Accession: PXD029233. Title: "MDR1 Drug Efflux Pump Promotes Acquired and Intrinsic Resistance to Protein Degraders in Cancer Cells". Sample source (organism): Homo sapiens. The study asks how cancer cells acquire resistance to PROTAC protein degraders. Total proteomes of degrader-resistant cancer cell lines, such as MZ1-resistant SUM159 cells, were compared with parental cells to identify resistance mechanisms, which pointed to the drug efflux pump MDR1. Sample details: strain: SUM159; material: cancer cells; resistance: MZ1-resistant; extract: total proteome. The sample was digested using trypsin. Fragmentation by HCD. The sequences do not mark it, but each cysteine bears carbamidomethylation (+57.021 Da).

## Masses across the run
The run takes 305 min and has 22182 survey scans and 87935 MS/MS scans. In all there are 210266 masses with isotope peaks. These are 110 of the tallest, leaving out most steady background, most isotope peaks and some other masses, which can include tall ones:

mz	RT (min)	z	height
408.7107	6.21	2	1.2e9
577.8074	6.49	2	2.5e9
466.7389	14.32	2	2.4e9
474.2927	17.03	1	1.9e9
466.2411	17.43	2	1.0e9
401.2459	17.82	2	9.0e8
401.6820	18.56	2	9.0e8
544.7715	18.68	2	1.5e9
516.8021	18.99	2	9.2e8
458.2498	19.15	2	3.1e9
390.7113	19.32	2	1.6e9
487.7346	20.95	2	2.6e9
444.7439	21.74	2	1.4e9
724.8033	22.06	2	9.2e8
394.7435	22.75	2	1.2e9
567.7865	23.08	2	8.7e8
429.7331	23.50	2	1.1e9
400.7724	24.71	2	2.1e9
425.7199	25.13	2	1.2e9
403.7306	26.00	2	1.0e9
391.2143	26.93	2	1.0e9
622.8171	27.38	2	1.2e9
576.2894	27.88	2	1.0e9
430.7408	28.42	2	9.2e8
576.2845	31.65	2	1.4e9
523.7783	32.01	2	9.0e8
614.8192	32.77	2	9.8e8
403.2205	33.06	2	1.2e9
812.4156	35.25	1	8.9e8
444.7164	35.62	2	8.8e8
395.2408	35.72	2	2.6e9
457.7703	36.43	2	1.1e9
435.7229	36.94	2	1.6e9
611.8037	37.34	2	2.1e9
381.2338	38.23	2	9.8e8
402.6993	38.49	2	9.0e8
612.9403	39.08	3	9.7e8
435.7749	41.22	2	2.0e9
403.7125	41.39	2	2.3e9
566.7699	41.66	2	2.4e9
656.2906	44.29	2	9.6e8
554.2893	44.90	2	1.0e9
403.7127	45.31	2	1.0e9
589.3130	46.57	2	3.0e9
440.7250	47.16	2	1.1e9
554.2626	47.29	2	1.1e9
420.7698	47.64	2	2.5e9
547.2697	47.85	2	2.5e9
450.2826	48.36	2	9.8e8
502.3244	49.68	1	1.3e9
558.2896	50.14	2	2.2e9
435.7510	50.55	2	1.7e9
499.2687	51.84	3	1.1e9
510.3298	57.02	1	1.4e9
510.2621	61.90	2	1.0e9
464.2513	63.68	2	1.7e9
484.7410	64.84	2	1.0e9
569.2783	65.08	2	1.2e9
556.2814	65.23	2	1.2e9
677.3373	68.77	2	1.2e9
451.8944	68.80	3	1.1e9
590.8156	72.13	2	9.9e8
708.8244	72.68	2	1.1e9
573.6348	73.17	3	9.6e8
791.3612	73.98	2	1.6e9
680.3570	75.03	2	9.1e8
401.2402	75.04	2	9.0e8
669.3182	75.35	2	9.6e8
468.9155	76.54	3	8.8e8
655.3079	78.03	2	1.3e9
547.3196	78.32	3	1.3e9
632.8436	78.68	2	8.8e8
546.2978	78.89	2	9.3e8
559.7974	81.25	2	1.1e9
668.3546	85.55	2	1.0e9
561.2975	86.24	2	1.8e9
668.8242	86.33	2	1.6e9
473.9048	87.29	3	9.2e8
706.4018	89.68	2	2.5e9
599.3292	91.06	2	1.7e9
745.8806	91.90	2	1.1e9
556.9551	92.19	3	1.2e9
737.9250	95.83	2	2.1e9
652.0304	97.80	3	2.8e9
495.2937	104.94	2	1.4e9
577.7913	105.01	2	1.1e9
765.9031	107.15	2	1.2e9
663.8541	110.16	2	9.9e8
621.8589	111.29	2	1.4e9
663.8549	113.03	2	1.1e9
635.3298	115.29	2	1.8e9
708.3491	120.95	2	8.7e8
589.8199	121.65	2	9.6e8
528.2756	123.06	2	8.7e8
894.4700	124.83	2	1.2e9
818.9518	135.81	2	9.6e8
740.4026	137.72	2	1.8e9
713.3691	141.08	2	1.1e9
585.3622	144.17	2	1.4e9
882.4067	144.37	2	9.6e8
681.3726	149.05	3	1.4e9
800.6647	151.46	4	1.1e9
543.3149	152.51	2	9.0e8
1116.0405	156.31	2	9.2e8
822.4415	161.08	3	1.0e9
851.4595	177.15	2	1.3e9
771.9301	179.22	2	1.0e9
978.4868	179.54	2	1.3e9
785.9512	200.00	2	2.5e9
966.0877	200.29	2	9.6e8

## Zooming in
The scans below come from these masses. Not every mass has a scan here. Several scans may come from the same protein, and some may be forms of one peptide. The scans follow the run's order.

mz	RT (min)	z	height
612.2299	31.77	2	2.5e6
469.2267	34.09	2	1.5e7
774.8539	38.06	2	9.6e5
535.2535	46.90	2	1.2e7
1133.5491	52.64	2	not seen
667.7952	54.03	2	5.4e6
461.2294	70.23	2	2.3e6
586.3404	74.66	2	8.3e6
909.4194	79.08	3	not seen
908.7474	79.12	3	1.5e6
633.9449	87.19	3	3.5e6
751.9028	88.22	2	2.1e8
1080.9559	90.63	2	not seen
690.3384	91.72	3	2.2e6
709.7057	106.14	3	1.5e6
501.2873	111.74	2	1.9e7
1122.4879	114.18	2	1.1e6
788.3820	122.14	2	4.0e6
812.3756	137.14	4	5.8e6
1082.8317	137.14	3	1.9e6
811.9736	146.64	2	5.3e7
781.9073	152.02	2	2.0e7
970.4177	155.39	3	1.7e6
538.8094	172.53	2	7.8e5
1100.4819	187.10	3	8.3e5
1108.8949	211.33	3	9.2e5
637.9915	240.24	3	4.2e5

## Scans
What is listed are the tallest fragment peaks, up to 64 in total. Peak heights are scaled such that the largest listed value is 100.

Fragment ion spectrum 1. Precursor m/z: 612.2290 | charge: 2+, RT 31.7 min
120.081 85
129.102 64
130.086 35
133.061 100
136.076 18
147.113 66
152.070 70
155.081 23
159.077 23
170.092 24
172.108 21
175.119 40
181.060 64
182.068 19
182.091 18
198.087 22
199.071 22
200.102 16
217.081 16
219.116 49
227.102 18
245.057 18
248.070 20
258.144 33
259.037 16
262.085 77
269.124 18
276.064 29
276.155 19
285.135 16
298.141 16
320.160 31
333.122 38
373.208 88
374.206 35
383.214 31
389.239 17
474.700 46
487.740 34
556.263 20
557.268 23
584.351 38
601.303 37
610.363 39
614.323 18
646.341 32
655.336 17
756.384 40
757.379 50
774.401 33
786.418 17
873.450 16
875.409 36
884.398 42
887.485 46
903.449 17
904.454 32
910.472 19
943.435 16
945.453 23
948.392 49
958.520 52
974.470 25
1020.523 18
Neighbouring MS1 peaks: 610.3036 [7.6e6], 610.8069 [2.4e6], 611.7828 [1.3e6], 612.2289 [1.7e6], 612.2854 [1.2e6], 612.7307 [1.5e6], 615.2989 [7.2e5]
Leading candidate: DCPYM[Oxidation]CAYK - good, 90%
Source protein: Phosphatidylinositol transfer protein alpha isoform (PITPNA, Q00169)
Assignments: 147.113 -> y1 | 948.392 -> y7 | 474.700 -> y7(2+) | 276.064 -> b2 | 129.102 -> y1-18 | 130.086 -> y1-17 | 884.398 -> y7-64 | 248.070 -> a2 | 136.076 -> imm. Y

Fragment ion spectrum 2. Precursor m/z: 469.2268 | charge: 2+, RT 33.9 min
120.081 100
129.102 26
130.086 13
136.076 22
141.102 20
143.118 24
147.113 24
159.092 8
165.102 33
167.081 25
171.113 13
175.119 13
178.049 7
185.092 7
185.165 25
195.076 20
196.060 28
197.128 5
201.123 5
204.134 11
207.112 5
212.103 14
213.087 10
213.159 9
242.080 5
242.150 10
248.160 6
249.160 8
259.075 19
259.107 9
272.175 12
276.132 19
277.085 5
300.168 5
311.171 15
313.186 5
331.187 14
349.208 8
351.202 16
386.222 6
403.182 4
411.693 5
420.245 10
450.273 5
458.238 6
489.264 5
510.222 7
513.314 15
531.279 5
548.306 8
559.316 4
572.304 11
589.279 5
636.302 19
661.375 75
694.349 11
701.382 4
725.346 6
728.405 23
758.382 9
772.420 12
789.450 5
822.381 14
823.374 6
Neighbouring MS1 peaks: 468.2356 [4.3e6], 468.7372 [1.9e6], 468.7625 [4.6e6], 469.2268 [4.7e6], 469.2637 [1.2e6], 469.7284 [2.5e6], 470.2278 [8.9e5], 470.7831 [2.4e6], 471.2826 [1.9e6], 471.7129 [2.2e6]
Leading candidate: EM[Oxidation]PNVFGK - firm, 99%
Source protein: EH domain-containing protein 1 (EHD1, Q9H4M9)
Assignments: 147.113 -> y1 | 204.134 -> y2 | 351.202 -> y3 | 450.273 -> y4 | 331.187 -> y6(2+) | 277.085 -> b2 | 129.102 -> y1-18 | 130.086 -> y1-17 | 213.087 -> b2-64 | 259.075 -> b2-18 | 311.171 -> int(PNV) | 458.238 -> int(PNVF) | 120.081 -> imm. F

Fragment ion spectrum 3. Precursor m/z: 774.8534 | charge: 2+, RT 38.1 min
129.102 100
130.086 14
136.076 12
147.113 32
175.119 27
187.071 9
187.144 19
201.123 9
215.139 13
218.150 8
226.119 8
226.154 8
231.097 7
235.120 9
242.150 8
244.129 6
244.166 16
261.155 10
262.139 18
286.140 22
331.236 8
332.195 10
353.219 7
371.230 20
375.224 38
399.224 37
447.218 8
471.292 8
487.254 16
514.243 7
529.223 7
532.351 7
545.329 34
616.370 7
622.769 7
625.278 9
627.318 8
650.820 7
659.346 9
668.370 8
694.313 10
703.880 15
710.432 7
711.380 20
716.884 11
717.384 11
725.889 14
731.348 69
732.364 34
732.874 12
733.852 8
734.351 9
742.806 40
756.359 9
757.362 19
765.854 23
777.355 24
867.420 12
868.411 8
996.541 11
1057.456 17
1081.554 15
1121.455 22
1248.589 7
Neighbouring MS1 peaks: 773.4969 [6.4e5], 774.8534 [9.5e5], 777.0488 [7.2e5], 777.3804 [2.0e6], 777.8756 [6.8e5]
Leading candidate: EGIKPM[Oxidation]WEDDANK - good, 90%
Source protein: Eukaryotic translation initiation factor 4E type 2 (EIF4E2, O60573)
Assignments: 147.113 -> y1 | 261.155 -> y2 | 332.195 -> y3 | 447.218 -> y4 | 1121.455 -> y9 | 625.278 -> y10(2+) | 187.071 -> b2 | 129.102 -> y1-18 | 130.086 -> y1-17 | 244.129 -> y2-17 | 1057.456 -> y9-64 | 765.854 -> prec-18(2+)

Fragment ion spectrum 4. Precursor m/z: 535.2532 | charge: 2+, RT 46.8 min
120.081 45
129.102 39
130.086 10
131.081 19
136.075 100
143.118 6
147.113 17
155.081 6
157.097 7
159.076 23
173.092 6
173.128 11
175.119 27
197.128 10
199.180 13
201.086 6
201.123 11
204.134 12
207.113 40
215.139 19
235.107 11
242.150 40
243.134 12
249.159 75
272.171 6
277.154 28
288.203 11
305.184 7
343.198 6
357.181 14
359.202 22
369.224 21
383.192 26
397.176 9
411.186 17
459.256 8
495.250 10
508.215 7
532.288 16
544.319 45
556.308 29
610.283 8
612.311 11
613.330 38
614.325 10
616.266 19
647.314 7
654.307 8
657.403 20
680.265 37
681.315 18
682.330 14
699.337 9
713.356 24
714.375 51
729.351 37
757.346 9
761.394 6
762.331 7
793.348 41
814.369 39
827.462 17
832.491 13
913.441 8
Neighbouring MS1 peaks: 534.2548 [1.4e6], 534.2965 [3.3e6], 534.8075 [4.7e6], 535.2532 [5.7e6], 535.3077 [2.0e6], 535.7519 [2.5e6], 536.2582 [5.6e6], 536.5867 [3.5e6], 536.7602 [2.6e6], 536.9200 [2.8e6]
Leading candidate: YLLGDM[Oxidation]EGR - firm, 98%
Source protein: DNA damage-binding protein 1 (DDB1, Q16531)
Assignments: 175.119 -> y1 | 508.215 -> y4 | 680.265 -> y6 | 793.348 -> y7 | 397.176 -> y7(2+) | 277.154 -> b2 | 616.266 -> y6-64 | 729.351 -> y7-64 | 249.159 -> a2 | 136.075 -> imm. Y
Further peaks fit a co-eluting peptide: GAILTGPPGTGK (2+), giving 147.113 -> y1 | 204.134 -> y2 | 242.150 -> b3 | 459.256 -> y5 | 556.308 -> y6 | 613.330 -> y7 | 714.375 -> y8 | 827.462 -> y9

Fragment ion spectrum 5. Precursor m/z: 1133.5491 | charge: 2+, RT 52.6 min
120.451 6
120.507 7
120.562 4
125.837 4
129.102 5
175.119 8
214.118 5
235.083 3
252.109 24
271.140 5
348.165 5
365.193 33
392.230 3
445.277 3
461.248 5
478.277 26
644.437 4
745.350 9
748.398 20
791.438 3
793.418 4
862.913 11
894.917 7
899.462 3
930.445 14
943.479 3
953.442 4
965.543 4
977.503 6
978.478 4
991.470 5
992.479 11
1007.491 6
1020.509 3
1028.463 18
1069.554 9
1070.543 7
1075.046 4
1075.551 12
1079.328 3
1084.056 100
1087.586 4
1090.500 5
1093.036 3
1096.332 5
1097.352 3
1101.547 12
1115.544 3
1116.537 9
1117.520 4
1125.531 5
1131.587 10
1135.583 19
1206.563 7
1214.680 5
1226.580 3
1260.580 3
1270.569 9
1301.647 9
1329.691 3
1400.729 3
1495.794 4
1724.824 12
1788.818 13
Leading candidate: NHILPPM[Oxidation]DHSTISLQM[Oxidation]GTNK - tentative, 60% or another sequence or form - tentative, 40%
Source protein: Calponin-2 (CNN2, Q99439), if the peptide is right
Assignments: 1788.818 -> y16 | 894.917 -> y16(2+) | 252.109 -> b2 | 365.193 -> b3 | 478.277 -> b4 | 129.102 -> y1-18 | 1724.824 -> y16-64 | 862.913 -> y16-64(2+) | 235.083 -> b2-17 | 348.165 -> b3-17 | 461.248 -> b4-17 | 1101.547 -> prec-64(2+)

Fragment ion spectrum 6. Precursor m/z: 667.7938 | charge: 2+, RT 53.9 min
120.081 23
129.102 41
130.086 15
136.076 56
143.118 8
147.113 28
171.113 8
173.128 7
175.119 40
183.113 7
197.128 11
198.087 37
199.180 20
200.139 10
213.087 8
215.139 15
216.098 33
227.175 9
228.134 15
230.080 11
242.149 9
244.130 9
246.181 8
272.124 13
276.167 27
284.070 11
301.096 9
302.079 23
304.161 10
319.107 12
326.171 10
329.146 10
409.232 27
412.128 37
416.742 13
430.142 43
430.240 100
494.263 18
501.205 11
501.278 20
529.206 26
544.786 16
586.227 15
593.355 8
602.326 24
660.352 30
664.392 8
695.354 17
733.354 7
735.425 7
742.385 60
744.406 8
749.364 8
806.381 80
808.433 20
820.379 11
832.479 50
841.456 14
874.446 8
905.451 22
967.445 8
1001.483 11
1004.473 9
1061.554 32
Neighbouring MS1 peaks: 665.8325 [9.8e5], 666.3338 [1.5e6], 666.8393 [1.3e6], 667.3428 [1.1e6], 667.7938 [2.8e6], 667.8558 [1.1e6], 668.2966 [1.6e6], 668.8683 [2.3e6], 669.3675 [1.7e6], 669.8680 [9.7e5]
Leading candidate: CASQ[Ammonia-loss]VGM[Oxidation]TAPGTR - fair, 75% or another sequence or form - speculative, 25%
Source protein: Calponin-2 (CNN2, Q99439), if the peptide is right
Assignments: 175.119 -> y1 | 276.167 -> y2 | 430.240 -> y4 | 501.278 -> y5 | 602.326 -> y6 | 749.364 -> y7 | 806.381 -> y8 | 905.451 -> y9 | 319.107 -> b3 | 430.142 -> b4 | 529.206 -> b5 | 586.227 -> b6 | 742.385 -> y8-64 | 841.456 -> y9-64 | 301.096 -> b3-18 | 412.128 -> b4-18

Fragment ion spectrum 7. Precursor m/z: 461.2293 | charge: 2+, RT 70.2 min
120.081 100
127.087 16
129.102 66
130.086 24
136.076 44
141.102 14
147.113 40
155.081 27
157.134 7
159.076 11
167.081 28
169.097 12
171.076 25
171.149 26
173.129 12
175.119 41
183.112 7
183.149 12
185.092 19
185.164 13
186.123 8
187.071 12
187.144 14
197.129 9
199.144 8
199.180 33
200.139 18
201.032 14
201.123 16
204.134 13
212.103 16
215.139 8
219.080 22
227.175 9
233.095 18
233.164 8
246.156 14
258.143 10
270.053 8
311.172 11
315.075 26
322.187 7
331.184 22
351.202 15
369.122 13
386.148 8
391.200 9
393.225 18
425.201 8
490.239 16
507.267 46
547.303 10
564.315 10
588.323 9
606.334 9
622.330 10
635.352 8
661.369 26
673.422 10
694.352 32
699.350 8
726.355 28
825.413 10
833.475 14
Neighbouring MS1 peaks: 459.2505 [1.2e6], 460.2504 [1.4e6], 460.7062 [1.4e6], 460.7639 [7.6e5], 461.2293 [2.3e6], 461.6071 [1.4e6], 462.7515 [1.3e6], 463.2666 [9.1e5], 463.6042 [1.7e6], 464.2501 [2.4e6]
Relative to scan 2, the neutral mass is about 16.00 Da lighter. Recurring here: scan 2's y1, y2, y3 and y6(2+).
Leading candidate: EMPNVFGK - good, 95%
Source protein: EH domain-containing protein 1 (EHD1, Q9H4M9)
Assignments: 147.113 -> y1 | 204.134 -> y2 | 351.202 -> y3 | 564.315 -> y5 | 661.369 -> y6 | 331.184 -> y6(2+) | 129.102 -> y1-18 | 130.086 -> y1-17 | 186.123 -> y2-18 | 233.095 -> a2 | 311.172 -> int(PNV) | 120.081 -> imm. F

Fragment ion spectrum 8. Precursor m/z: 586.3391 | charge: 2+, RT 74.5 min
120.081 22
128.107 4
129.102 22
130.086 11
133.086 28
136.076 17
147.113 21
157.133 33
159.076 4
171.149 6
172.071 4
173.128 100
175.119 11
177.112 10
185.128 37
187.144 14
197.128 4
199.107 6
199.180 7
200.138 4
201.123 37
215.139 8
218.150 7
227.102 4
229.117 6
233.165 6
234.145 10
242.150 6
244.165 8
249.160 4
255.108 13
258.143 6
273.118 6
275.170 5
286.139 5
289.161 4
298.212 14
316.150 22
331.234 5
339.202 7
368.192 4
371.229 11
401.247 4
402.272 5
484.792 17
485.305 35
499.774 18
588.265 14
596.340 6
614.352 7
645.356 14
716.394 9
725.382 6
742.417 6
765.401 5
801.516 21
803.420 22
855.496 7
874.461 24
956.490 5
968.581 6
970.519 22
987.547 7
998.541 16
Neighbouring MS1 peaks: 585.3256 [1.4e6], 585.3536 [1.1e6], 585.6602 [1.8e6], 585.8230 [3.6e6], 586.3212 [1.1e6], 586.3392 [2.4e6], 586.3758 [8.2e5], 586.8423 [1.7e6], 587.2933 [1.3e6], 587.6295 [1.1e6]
Leading candidate: ALIASAGADALAK - firm, 99%
Source protein: Striatin-4 (STRN4, Q9NRL3)
Assignments: 147.113 -> y1 | 218.150 -> y2 | 331.234 -> y3 | 402.272 -> y4 | 645.356 -> y7 | 716.394 -> y8 | 803.420 -> y9 | 874.461 -> y10 | 987.547 -> y11 | 185.128 -> b2 | 298.212 -> b3 | 129.102 -> y1-18 | 130.086 -> y1-17 | 200.138 -> y2-18 | 201.123 -> y2-17 | 970.519 -> y11-17 | 157.133 -> a2
Further peaks fit a co-eluting peptide: SIDLQEPLQK (2+), giving 275.170 -> y2 | 316.150 -> b3 | 485.305 -> y4 | 614.352 -> y5 | 855.496 -> y7

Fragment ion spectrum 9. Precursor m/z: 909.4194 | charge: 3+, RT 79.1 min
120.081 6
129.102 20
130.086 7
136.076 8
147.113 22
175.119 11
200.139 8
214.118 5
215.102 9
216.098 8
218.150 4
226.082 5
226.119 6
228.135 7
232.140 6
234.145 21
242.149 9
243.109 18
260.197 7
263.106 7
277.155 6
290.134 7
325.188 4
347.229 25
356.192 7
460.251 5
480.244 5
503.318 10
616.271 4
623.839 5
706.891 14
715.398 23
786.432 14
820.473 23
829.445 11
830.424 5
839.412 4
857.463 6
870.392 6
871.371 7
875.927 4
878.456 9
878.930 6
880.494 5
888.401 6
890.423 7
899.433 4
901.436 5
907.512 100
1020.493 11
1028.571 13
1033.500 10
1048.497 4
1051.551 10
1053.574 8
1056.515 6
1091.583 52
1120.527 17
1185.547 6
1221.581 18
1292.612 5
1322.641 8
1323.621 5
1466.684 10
Leading candidate: VDSEENTLNSQTNATSGM[Oxidation]NPDGVLSK selected as M+2 - fair, 80% or another sequence or form - speculative, 20%
Source protein: Disks large-associated protein 5 (DLGAP5, Q15398), if the peptide is right
Assignments: 147.113 -> y1 | 234.145 -> y2 | 347.229 -> y3 | 503.318 -> y5 | 715.398 -> y7 | 829.445 -> y8 | 1033.500 -> y10 | 1120.527 -> y11 | 1221.581 -> y12 | 1292.612 -> y13 | 215.102 -> b2 | 888.401 -> b8 | 129.102 -> y1-18 | 130.086 -> y1-17 | 870.392 -> b8-18 | 871.371 -> b8-17

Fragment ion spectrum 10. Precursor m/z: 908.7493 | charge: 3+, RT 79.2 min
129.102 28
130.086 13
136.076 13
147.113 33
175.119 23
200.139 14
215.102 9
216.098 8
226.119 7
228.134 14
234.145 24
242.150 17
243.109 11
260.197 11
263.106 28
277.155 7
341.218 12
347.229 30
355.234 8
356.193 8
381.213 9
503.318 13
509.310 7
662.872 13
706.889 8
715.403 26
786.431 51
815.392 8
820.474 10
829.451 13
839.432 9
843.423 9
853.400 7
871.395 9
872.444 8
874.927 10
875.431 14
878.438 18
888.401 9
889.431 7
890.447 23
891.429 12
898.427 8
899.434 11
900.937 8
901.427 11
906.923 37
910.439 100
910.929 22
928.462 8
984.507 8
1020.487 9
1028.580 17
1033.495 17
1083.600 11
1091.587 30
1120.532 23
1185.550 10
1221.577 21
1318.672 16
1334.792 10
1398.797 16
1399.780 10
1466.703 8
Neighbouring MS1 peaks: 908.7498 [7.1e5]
Leading candidate: VDSEENTLNSQTNATSGM[Oxidation]NPDGVLSK - good, 90%
Source protein: Disks large-associated protein 5 (DLGAP5, Q15398)
Assignments: 147.113 -> y1 | 234.145 -> y2 | 347.229 -> y3 | 503.318 -> y5 | 715.403 -> y7 | 1033.495 -> y10 | 1120.532 -> y11 | 1221.577 -> y12 | 215.102 -> b2 | 888.401 -> b8 | 129.102 -> y1-18 | 130.086 -> y1-17

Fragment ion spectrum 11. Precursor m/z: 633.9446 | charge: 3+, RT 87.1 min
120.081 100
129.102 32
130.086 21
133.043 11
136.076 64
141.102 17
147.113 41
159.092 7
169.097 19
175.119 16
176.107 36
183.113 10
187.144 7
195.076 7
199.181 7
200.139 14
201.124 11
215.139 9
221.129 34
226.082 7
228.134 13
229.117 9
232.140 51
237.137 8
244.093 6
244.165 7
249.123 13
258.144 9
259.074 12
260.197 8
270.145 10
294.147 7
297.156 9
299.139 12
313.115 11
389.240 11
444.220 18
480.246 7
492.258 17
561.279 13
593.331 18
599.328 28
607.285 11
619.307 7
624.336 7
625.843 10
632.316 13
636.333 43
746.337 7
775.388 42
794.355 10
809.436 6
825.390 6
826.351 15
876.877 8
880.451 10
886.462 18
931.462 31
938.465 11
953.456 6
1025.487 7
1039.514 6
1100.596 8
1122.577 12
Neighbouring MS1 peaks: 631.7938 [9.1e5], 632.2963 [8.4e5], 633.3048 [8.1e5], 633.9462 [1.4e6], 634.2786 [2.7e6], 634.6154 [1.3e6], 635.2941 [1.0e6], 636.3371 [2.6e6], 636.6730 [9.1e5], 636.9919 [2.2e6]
Leading candidate: FTCEM[Oxidation]FHPNIYPDGR - firm, 99%
Source protein: Ubiquitin-conjugating enzyme E2 G2 (UBE2G2, P60604)
Assignments: 175.119 -> y1 | 232.140 -> y2 | 444.220 -> y4 | 607.285 -> y5 | 931.462 -> y8 | 746.337 -> y12(2+) | 826.351 -> y13(2+) | 876.877 -> y14(2+) | 249.123 -> b2 | 794.355 -> y13-64(2+) | 221.129 -> a2 | 120.081 -> imm. F | 133.043 -> imm. C(cam) | 136.076 -> imm. Y

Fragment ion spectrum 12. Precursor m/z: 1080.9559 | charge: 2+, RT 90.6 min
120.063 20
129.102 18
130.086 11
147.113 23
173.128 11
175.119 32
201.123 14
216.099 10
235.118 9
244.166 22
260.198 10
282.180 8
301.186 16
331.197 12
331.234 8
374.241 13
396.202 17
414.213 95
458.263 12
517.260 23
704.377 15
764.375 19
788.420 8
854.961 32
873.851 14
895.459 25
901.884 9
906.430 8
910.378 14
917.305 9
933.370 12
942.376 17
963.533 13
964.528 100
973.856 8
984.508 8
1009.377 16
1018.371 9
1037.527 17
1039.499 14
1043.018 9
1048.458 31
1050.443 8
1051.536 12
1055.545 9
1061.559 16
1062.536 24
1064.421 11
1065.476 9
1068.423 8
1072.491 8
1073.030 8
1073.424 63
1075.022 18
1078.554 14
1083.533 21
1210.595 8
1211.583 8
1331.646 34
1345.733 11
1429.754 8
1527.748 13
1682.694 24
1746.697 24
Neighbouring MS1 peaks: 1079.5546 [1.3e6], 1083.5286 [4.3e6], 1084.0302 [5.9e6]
Leading candidate: LYHPECFM[Oxidation]CSDCGLNLK selected as M+1 - good, 90%
Source protein: PDZ and LIM domain protein 4 (PDLIM4, P50479)
Assignments: 147.113 -> y1 | 260.198 -> y2 | 374.241 -> y3 | 704.377 -> y6 | 906.430 -> y8 | 1746.697 -> y14 | 873.851 -> y14(2+) | 942.376 -> y15(2+) | 414.213 -> b3 | 129.102 -> y1-18 | 130.086 -> y1-17 | 1048.458 -> y9-18 | 1682.694 -> y14-64 | 910.378 -> y15-64(2+) | 933.370 -> y15-18(2+) | 396.202 -> b3-18

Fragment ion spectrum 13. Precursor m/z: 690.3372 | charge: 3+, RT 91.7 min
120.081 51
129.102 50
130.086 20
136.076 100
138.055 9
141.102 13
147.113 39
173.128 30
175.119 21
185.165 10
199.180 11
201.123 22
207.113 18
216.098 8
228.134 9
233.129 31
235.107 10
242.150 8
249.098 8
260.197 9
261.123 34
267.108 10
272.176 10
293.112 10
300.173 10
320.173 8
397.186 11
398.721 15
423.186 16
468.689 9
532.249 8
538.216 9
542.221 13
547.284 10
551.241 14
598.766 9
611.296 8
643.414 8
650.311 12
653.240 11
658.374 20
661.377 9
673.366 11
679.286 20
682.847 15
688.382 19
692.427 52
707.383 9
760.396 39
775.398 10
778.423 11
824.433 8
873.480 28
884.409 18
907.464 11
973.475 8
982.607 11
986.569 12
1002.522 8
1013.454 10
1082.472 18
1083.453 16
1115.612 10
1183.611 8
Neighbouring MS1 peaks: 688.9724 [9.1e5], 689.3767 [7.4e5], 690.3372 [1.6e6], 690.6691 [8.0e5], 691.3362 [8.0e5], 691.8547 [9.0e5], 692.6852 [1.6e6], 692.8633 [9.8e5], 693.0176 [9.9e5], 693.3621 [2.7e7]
Leading candidate: YRPDM[Oxidation]PCFLLSNQNAVK - firm, 99%
Source protein: Disks large-associated protein 5 (DLGAP5, Q15398)
Assignments: 147.113 -> y1 | 673.366 -> y6 | 760.396 -> y7 | 873.480 -> y8 | 986.569 -> y9 | 320.173 -> b2 | 532.249 -> b4 | 679.286 -> b5 | 468.689 -> b7(2+) | 1083.453 -> b8 | 542.221 -> b8(2+) | 598.766 -> b9(2+) | 129.102 -> y1-18 | 130.086 -> y1-17 | 1115.612 -> y10-18 | 120.081 -> imm. F | 136.076 -> imm. Y
Further peaks fit a co-eluting peptide: SLYESFVSSSDR (2+), giving 175.119 -> y1 | 201.123 -> b2 | 551.241 -> y5 | 650.311 -> y6 | 884.409 -> y8 | 1013.454 -> y9

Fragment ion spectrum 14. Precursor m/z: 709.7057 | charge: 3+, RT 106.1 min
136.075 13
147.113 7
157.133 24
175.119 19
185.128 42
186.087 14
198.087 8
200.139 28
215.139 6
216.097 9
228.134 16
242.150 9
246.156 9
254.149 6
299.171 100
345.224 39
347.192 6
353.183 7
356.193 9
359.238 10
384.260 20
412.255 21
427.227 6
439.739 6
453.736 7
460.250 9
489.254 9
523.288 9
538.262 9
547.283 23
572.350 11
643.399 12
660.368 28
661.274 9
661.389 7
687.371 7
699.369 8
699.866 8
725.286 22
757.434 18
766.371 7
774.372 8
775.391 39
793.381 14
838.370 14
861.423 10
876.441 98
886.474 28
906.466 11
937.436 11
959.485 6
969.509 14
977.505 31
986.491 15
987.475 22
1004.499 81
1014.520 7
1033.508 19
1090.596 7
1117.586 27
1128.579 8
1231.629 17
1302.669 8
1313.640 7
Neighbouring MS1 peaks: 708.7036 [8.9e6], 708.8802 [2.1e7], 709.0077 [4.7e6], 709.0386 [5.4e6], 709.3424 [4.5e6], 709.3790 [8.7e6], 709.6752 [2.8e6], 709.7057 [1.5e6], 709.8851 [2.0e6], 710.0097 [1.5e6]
Leading candidate: unidentified

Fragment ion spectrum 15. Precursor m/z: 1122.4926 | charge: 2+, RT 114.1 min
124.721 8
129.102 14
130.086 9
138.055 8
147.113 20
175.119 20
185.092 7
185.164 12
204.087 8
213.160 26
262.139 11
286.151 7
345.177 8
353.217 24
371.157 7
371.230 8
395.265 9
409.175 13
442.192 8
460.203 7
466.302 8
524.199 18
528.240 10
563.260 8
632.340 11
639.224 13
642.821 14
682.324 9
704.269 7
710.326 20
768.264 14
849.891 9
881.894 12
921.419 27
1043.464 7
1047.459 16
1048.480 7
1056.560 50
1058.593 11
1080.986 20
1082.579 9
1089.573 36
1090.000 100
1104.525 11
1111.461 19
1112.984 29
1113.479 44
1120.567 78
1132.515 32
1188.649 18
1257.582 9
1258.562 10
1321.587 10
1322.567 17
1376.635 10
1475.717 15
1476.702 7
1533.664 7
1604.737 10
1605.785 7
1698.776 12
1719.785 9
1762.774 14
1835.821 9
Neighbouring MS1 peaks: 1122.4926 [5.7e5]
Leading candidate: ERYNFPNPNPFVEDDM[Oxidation]DK selected as M+1 - firm, 99%
Source protein: Eukaryotic translation initiation factor 3 subunit D (EIF3D, O15371)
Assignments: 147.113 -> y1 | 262.139 -> y2 | 409.175 -> y3 | 524.199 -> y4 | 639.224 -> y5 | 768.264 -> y6 | 1111.461 -> y9 | 1322.567 -> y11 | 1533.664 -> y13 | 286.151 -> b2 | 563.260 -> b4 | 710.326 -> b5 | 921.419 -> b7 | 1132.515 -> b9 | 1376.635 -> b11 | 1475.717 -> b12 | 1604.737 -> b13 | 1719.785 -> b14 | 129.102 -> y1-18 | 130.086 -> y1-17 | 345.177 -> y3-64 | 460.203 -> y4-64 | 704.269 -> y6-64 | 1047.459 -> y9-64 | 1258.562 -> y11-64 | 1048.480 -> y17-18(2+) | 1104.525 -> a9 | 1112.984 -> prec-18(2+) | 1113.479 -> prec-17(2+)

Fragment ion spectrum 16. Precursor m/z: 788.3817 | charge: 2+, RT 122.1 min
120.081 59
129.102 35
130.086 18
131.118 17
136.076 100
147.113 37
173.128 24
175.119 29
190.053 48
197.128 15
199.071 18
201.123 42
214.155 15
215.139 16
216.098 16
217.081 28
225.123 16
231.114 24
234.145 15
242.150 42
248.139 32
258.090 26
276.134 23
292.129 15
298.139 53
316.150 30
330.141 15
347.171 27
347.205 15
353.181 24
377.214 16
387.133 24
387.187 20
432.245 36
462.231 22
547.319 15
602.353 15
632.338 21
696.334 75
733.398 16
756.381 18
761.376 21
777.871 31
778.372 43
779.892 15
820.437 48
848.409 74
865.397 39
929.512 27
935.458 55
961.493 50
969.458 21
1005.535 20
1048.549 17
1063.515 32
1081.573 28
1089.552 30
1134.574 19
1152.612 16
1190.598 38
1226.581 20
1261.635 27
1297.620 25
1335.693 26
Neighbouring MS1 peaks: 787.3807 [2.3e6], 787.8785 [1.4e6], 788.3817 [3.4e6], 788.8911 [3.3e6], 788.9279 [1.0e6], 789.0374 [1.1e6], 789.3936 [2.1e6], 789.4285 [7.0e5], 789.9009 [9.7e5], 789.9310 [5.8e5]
Leading candidate: [Acetyl]-M[Oxidation]FSAGAESLLHQAR - tentative, 60% or another sequence or form - tentative, 40%
Source protein: AP-5 complex subunit zeta-1 (AP5Z1, O43299), if the peptide is right
Assignments: 175.119 -> y1 | 1081.573 -> y10 | 1152.612 -> y11 | 190.053 -> b1 | 756.381 -> prec-64(2+) | 120.081 -> imm. F

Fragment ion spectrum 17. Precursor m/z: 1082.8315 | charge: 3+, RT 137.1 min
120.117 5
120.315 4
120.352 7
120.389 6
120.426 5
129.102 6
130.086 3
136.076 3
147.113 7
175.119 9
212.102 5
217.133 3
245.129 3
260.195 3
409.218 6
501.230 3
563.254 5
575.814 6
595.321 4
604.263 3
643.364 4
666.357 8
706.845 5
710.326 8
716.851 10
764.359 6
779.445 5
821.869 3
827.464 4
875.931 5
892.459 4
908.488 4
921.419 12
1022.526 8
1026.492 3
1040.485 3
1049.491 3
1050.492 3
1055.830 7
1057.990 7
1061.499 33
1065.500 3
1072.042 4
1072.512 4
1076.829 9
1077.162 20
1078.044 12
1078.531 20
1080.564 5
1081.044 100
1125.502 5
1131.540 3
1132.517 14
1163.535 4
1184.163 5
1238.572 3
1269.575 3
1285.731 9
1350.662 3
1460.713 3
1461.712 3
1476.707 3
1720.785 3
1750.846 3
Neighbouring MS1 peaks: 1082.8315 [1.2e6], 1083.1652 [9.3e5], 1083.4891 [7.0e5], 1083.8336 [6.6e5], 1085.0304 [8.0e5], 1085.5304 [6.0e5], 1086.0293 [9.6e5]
Leading candidate: ERYNFPNPNPFVEDDM[Oxidation]DKNEIASVAYR - firm, 99%
Source protein: Eukaryotic translation initiation factor 3 subunit D (EIF3D, O15371)
Assignments: 175.119 -> y1 | 409.218 -> y3 | 595.321 -> y5 | 666.357 -> y6 | 779.445 -> y7 | 908.488 -> y8 | 1022.526 -> y9 | 575.814 -> y10(2+) | 706.845 -> y12(2+) | 764.359 -> y13(2+) | 821.869 -> y14(2+) | 1057.990 -> y18(2+) | 1163.535 -> y20(2+) | 563.254 -> b4 | 710.326 -> b5 | 921.419 -> b7 | 1132.517 -> b9 | 1131.540 -> y20-64(2+) | 501.230 -> b8-17(2+) | 1061.499 -> prec-64(3+) | 1076.829 -> prec-18(3+) | 1077.162 -> prec-17(3+) | 136.076 -> imm. Y

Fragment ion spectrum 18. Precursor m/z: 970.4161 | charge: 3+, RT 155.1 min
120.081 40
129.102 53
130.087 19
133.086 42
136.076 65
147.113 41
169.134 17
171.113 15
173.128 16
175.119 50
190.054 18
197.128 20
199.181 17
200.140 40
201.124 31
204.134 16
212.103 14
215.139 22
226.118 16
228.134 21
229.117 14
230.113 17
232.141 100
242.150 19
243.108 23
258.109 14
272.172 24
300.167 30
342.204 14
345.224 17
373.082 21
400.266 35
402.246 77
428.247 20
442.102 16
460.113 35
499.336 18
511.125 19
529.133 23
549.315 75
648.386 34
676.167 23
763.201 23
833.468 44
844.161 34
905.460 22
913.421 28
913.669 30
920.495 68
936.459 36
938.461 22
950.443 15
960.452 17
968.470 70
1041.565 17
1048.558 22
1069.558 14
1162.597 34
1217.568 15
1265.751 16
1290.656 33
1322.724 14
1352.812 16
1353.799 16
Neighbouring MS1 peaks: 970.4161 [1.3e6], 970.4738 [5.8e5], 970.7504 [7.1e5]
Leading candidate: CDNSSM[Oxidation]SLQMGYTQGANQSGQVFGLGR - tentative, 50% or CDNSSMSLQM[Oxidation]GYTQGANQSGQVFGLGR - tentative, 40%
The site of the modification is ambiguous.
Source protein: Calponin-2 (CNN2, Q99439)
Assignments under the best match: 175.119 -> y1 | 232.141 -> y2 | 345.224 -> y3 | 402.246 -> y4 | 549.315 -> y5 | 648.386 -> y6 | 833.468 -> y8 | 920.495 -> y9 | 1048.558 -> y10 | 1162.597 -> y11 | 1290.656 -> y13 | 373.082 -> b3-17 | 460.113 -> b4-17 | 228.134 -> int(GLG) | 243.108 -> int(GAN) | 120.081 -> imm. F | 136.076 -> imm. Y

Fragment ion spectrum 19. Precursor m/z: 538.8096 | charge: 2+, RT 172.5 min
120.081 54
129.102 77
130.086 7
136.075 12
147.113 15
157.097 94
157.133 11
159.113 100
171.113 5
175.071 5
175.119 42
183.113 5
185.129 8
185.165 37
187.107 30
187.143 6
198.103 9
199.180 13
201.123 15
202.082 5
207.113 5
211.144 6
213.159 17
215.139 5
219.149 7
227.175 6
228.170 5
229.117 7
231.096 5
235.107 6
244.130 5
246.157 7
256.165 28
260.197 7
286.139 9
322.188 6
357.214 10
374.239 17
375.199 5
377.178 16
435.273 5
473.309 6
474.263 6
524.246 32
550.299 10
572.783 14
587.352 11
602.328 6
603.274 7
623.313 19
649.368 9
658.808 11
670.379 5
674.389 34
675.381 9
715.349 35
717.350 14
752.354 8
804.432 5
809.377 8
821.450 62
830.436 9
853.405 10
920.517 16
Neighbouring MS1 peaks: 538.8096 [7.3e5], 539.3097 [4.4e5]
Leading candidate: [Carbamyl]-LVFSNVNLK - good, 90%
Source protein: DNA damage-binding protein 1 (DDB1, Q16531)
Assignments: 147.113 -> y1 | 260.197 -> y2 | 374.239 -> y3 | 473.309 -> y4 | 587.352 -> y5 | 674.389 -> y6 | 821.450 -> y7 | 920.517 -> y8 | 157.097 -> b1 | 256.165 -> b2 | 130.086 -> y1-17 | 357.214 -> y3-17 | 804.432 -> y7-17 | 129.102 -> a1 | 228.170 -> a2 | 202.082 -> int(SN) | 207.113 -> int(FS-28) | 235.107 -> int(FS) | 120.081 -> imm. F

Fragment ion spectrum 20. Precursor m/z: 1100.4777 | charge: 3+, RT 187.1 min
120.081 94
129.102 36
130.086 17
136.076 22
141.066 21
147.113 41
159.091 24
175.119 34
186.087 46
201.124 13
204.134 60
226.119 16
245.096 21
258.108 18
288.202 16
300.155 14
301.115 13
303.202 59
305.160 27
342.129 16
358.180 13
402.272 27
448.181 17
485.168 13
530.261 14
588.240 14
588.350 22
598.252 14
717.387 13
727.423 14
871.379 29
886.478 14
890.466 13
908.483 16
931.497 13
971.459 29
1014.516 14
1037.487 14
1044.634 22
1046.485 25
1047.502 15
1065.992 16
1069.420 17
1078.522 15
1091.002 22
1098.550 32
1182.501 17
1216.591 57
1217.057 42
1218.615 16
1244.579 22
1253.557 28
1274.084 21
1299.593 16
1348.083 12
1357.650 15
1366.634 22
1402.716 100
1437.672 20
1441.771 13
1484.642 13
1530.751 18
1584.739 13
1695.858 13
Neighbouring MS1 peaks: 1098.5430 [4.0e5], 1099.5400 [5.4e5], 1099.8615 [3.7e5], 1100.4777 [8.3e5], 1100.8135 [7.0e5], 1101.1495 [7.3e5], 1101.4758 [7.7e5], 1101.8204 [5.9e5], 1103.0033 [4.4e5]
Leading candidate: GGAFDGTM[Oxidation]N[Deamidated]GPFGHGYGEGAGEGIDDVEWVVGK - tentative, 45% or another sequence or form - tentative, 55%
Source protein: EH domain-containing protein 1 (EHD1, Q9H4M9), if the peptide is right
Assignments: 147.113 -> y1 | 204.134 -> y2 | 303.202 -> y3 | 402.272 -> y4 | 588.350 -> y5 | 717.387 -> y6 | 931.497 -> y8 | 1530.751 -> y15 | 1037.487 -> y20(2+) | 1065.992 -> y21(2+) | 1274.084 -> y25(2+) | 186.087 -> b3 | 448.181 -> b5 | 129.102 -> y1-18 | 130.086 -> y1-17 | 588.240 -> b7-18 | 258.108 -> int(EGA) | 300.155 -> int(EGI) | 120.081 -> imm. F | 136.076 -> imm. Y | 159.091 -> imm. W

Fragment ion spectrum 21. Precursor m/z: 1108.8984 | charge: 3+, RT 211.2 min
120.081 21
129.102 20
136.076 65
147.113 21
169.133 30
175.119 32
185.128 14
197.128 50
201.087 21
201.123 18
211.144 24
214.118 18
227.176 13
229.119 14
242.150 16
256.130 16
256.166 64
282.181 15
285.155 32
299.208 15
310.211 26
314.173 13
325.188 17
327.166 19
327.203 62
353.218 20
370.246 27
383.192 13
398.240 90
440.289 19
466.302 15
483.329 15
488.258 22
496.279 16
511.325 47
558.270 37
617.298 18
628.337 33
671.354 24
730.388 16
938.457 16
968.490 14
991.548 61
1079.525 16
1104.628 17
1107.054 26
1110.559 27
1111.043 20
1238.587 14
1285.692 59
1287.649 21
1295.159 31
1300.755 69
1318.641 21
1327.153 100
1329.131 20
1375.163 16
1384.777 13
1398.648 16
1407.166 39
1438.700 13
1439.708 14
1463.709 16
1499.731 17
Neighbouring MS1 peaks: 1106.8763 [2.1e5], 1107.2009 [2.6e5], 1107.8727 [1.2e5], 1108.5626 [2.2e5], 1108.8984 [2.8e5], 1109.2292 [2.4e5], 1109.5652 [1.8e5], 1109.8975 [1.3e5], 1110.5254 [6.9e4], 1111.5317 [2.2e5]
Leading candidate: AALAALCPGDLIQAINGESTELM[Oxidation]THLEAQNR selected as M+1 - good, 90%
Source protein: PDZ and LIM domain protein 4 (PDLIM4, P50479)
Assignments: 175.119 -> y1 | 488.258 -> y4 | 617.298 -> y5 | 730.388 -> y6 | 968.490 -> y8 | 558.270 -> y9(2+) | 1079.525 -> y19(2+) | 1327.153 -> y24(2+) | 1407.166 -> y25(2+) | 1463.709 -> y26(2+) | 256.166 -> b3 | 327.203 -> b4 | 398.240 -> b5 | 511.325 -> b6 | 671.354 -> b7 | 1295.159 -> y24-64(2+) | 1318.641 -> y24-17(2+) | 1375.163 -> y25-64(2+) | 1398.648 -> y25-17(2+) | 299.208 -> a4 | 370.246 -> a5 | 483.329 -> a6 | 285.155 -> int(ING) | 314.173 -> int(LEA) | 383.192 -> int(PGDL) | 496.279 -> int(PGDLI)

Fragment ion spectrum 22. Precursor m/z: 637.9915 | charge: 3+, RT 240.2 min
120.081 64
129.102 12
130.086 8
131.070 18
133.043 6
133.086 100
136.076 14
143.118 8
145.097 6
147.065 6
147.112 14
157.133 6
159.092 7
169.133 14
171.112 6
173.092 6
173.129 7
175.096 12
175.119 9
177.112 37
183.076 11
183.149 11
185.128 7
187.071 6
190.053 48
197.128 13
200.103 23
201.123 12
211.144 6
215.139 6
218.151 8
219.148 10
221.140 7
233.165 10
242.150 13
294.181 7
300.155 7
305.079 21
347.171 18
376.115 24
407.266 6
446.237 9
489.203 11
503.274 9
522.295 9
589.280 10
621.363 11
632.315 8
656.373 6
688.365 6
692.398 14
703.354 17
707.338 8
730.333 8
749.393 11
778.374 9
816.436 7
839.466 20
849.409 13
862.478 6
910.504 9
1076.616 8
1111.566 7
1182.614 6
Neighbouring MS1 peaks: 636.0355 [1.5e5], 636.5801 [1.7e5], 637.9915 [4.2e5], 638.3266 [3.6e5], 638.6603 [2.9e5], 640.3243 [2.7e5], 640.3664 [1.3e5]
Leading candidate: [Acetyl]-M[Oxidation]DALQLANSAFAVDLFK - firm, 99%
Source protein: Serpin B5 (SERPINB5, P36952)
Assignments: 147.112 -> y1 | 294.181 -> y2 | 407.266 -> y3 | 522.295 -> y4 | 621.363 -> y5 | 692.398 -> y6 | 839.466 -> y7 | 910.504 -> y8 | 1111.566 -> y10 | 1182.614 -> y11 | 190.053 -> b1 | 305.079 -> b2 | 376.115 -> b3 | 489.203 -> b4 | 730.333 -> b6 | 129.102 -> y1-18 | 130.086 -> y1-17 | 632.315 -> prec-17(3+) | 300.155 -> int(DAL) | 120.081 -> imm. F

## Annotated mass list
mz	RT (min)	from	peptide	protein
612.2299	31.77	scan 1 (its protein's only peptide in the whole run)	DCPYM[Oxidation]CAYK	PITPNA (rests on one peptide)
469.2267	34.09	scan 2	EM[Oxidation]PNVFGK	EHD1
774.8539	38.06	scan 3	EGIKPM[Oxidation]WEDDANK	EIF4E2
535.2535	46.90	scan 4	YLLGDM[Oxidation]EGR	DDB1
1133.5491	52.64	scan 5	NHILPPM[Oxidation]DHSTISLQM[Oxidation]GTNK (uncertain)	CNN2, if the peptide is right
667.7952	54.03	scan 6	CASQ[Ammonia-loss]VGM[Oxidation]TAPGTR (uncertain)	CNN2, if the peptide is right
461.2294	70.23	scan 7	EMPNVFGK	EHD1
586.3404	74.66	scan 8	ALIASAGADALAK	STRN4
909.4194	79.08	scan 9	VDSEENTLNSQTNATSGM[Oxidation]NPDGVLSK selected as M+2 (uncertain)	DLGAP5, if the peptide is right
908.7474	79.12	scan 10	VDSEENTLNSQTNATSGM[Oxidation]NPDGVLSK	DLGAP5
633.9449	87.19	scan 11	FTCEM[Oxidation]FHPNIYPDGR	UBE2G2
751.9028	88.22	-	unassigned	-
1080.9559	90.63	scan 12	LYHPECFM[Oxidation]CSDCGLNLK selected as M+1	PDLIM4
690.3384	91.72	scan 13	YRPDM[Oxidation]PCFLLSNQNAVK	DLGAP5
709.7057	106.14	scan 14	unassigned	-
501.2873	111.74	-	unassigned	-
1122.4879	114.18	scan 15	ERYNFPNPNPFVEDDM[Oxidation]DK selected as M+1	EIF3D
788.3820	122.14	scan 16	[Acetyl]-M[Oxidation]FSAGAESLLHQAR (uncertain)	AP5Z1, if the peptide is right
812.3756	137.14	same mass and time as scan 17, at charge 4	ERYNFPNPNPFVEDDM[Oxidation]DKNEIASVAYR	EIF3D
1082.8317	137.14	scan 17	ERYNFPNPNPFVEDDM[Oxidation]DKNEIASVAYR	EIF3D
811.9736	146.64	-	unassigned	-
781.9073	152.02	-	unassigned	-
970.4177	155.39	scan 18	CDNSSM[Oxidation]SLQMGYTQGANQSGQVFGLGR (site uncertain)	CNN2
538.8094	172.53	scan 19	[Carbamyl]-LVFSNVNLK	DDB1
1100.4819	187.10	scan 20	GGAFDGTM[Oxidation]N[Deamidated]GPFGHGYGEGAGEGIDDVEWVVGK (only a guess)	EHD1, if the peptide is right
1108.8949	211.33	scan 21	AALAALCPGDLIQAINGESTELM[Oxidation]THLEAQNR selected as M+1	PDLIM4
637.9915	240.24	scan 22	[Acetyl]-M[Oxidation]DALQLANSAFAVDLFK	SERPINB5

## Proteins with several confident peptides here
- Scans 4 and 19: 2 peptides of DNA damage-binding protein 1 (DDB1, Q16531). These scans cover residues 271-279 and 666-674 of its 1140 residues.
- Scans 10 and 13: 2 peptides of Disks large-associated protein 5 (DLGAP5, Q15398). These scans cover residues 123-139 and 264-289 of its 846 residues. Scan 9 may belong here too.
- Scans 12 and 21: 2 peptides of PDZ and LIM domain protein 4 (PDLIM4, P50479). These scans cover residues 38-68 and 273-289 of its 330 residues.
- Scans 15 and 17: 2 peptides of Eukaryotic translation initiation factor 3 subunit D (EIF3D, O15371). These scans cover residues 333-359 of its 548 residues.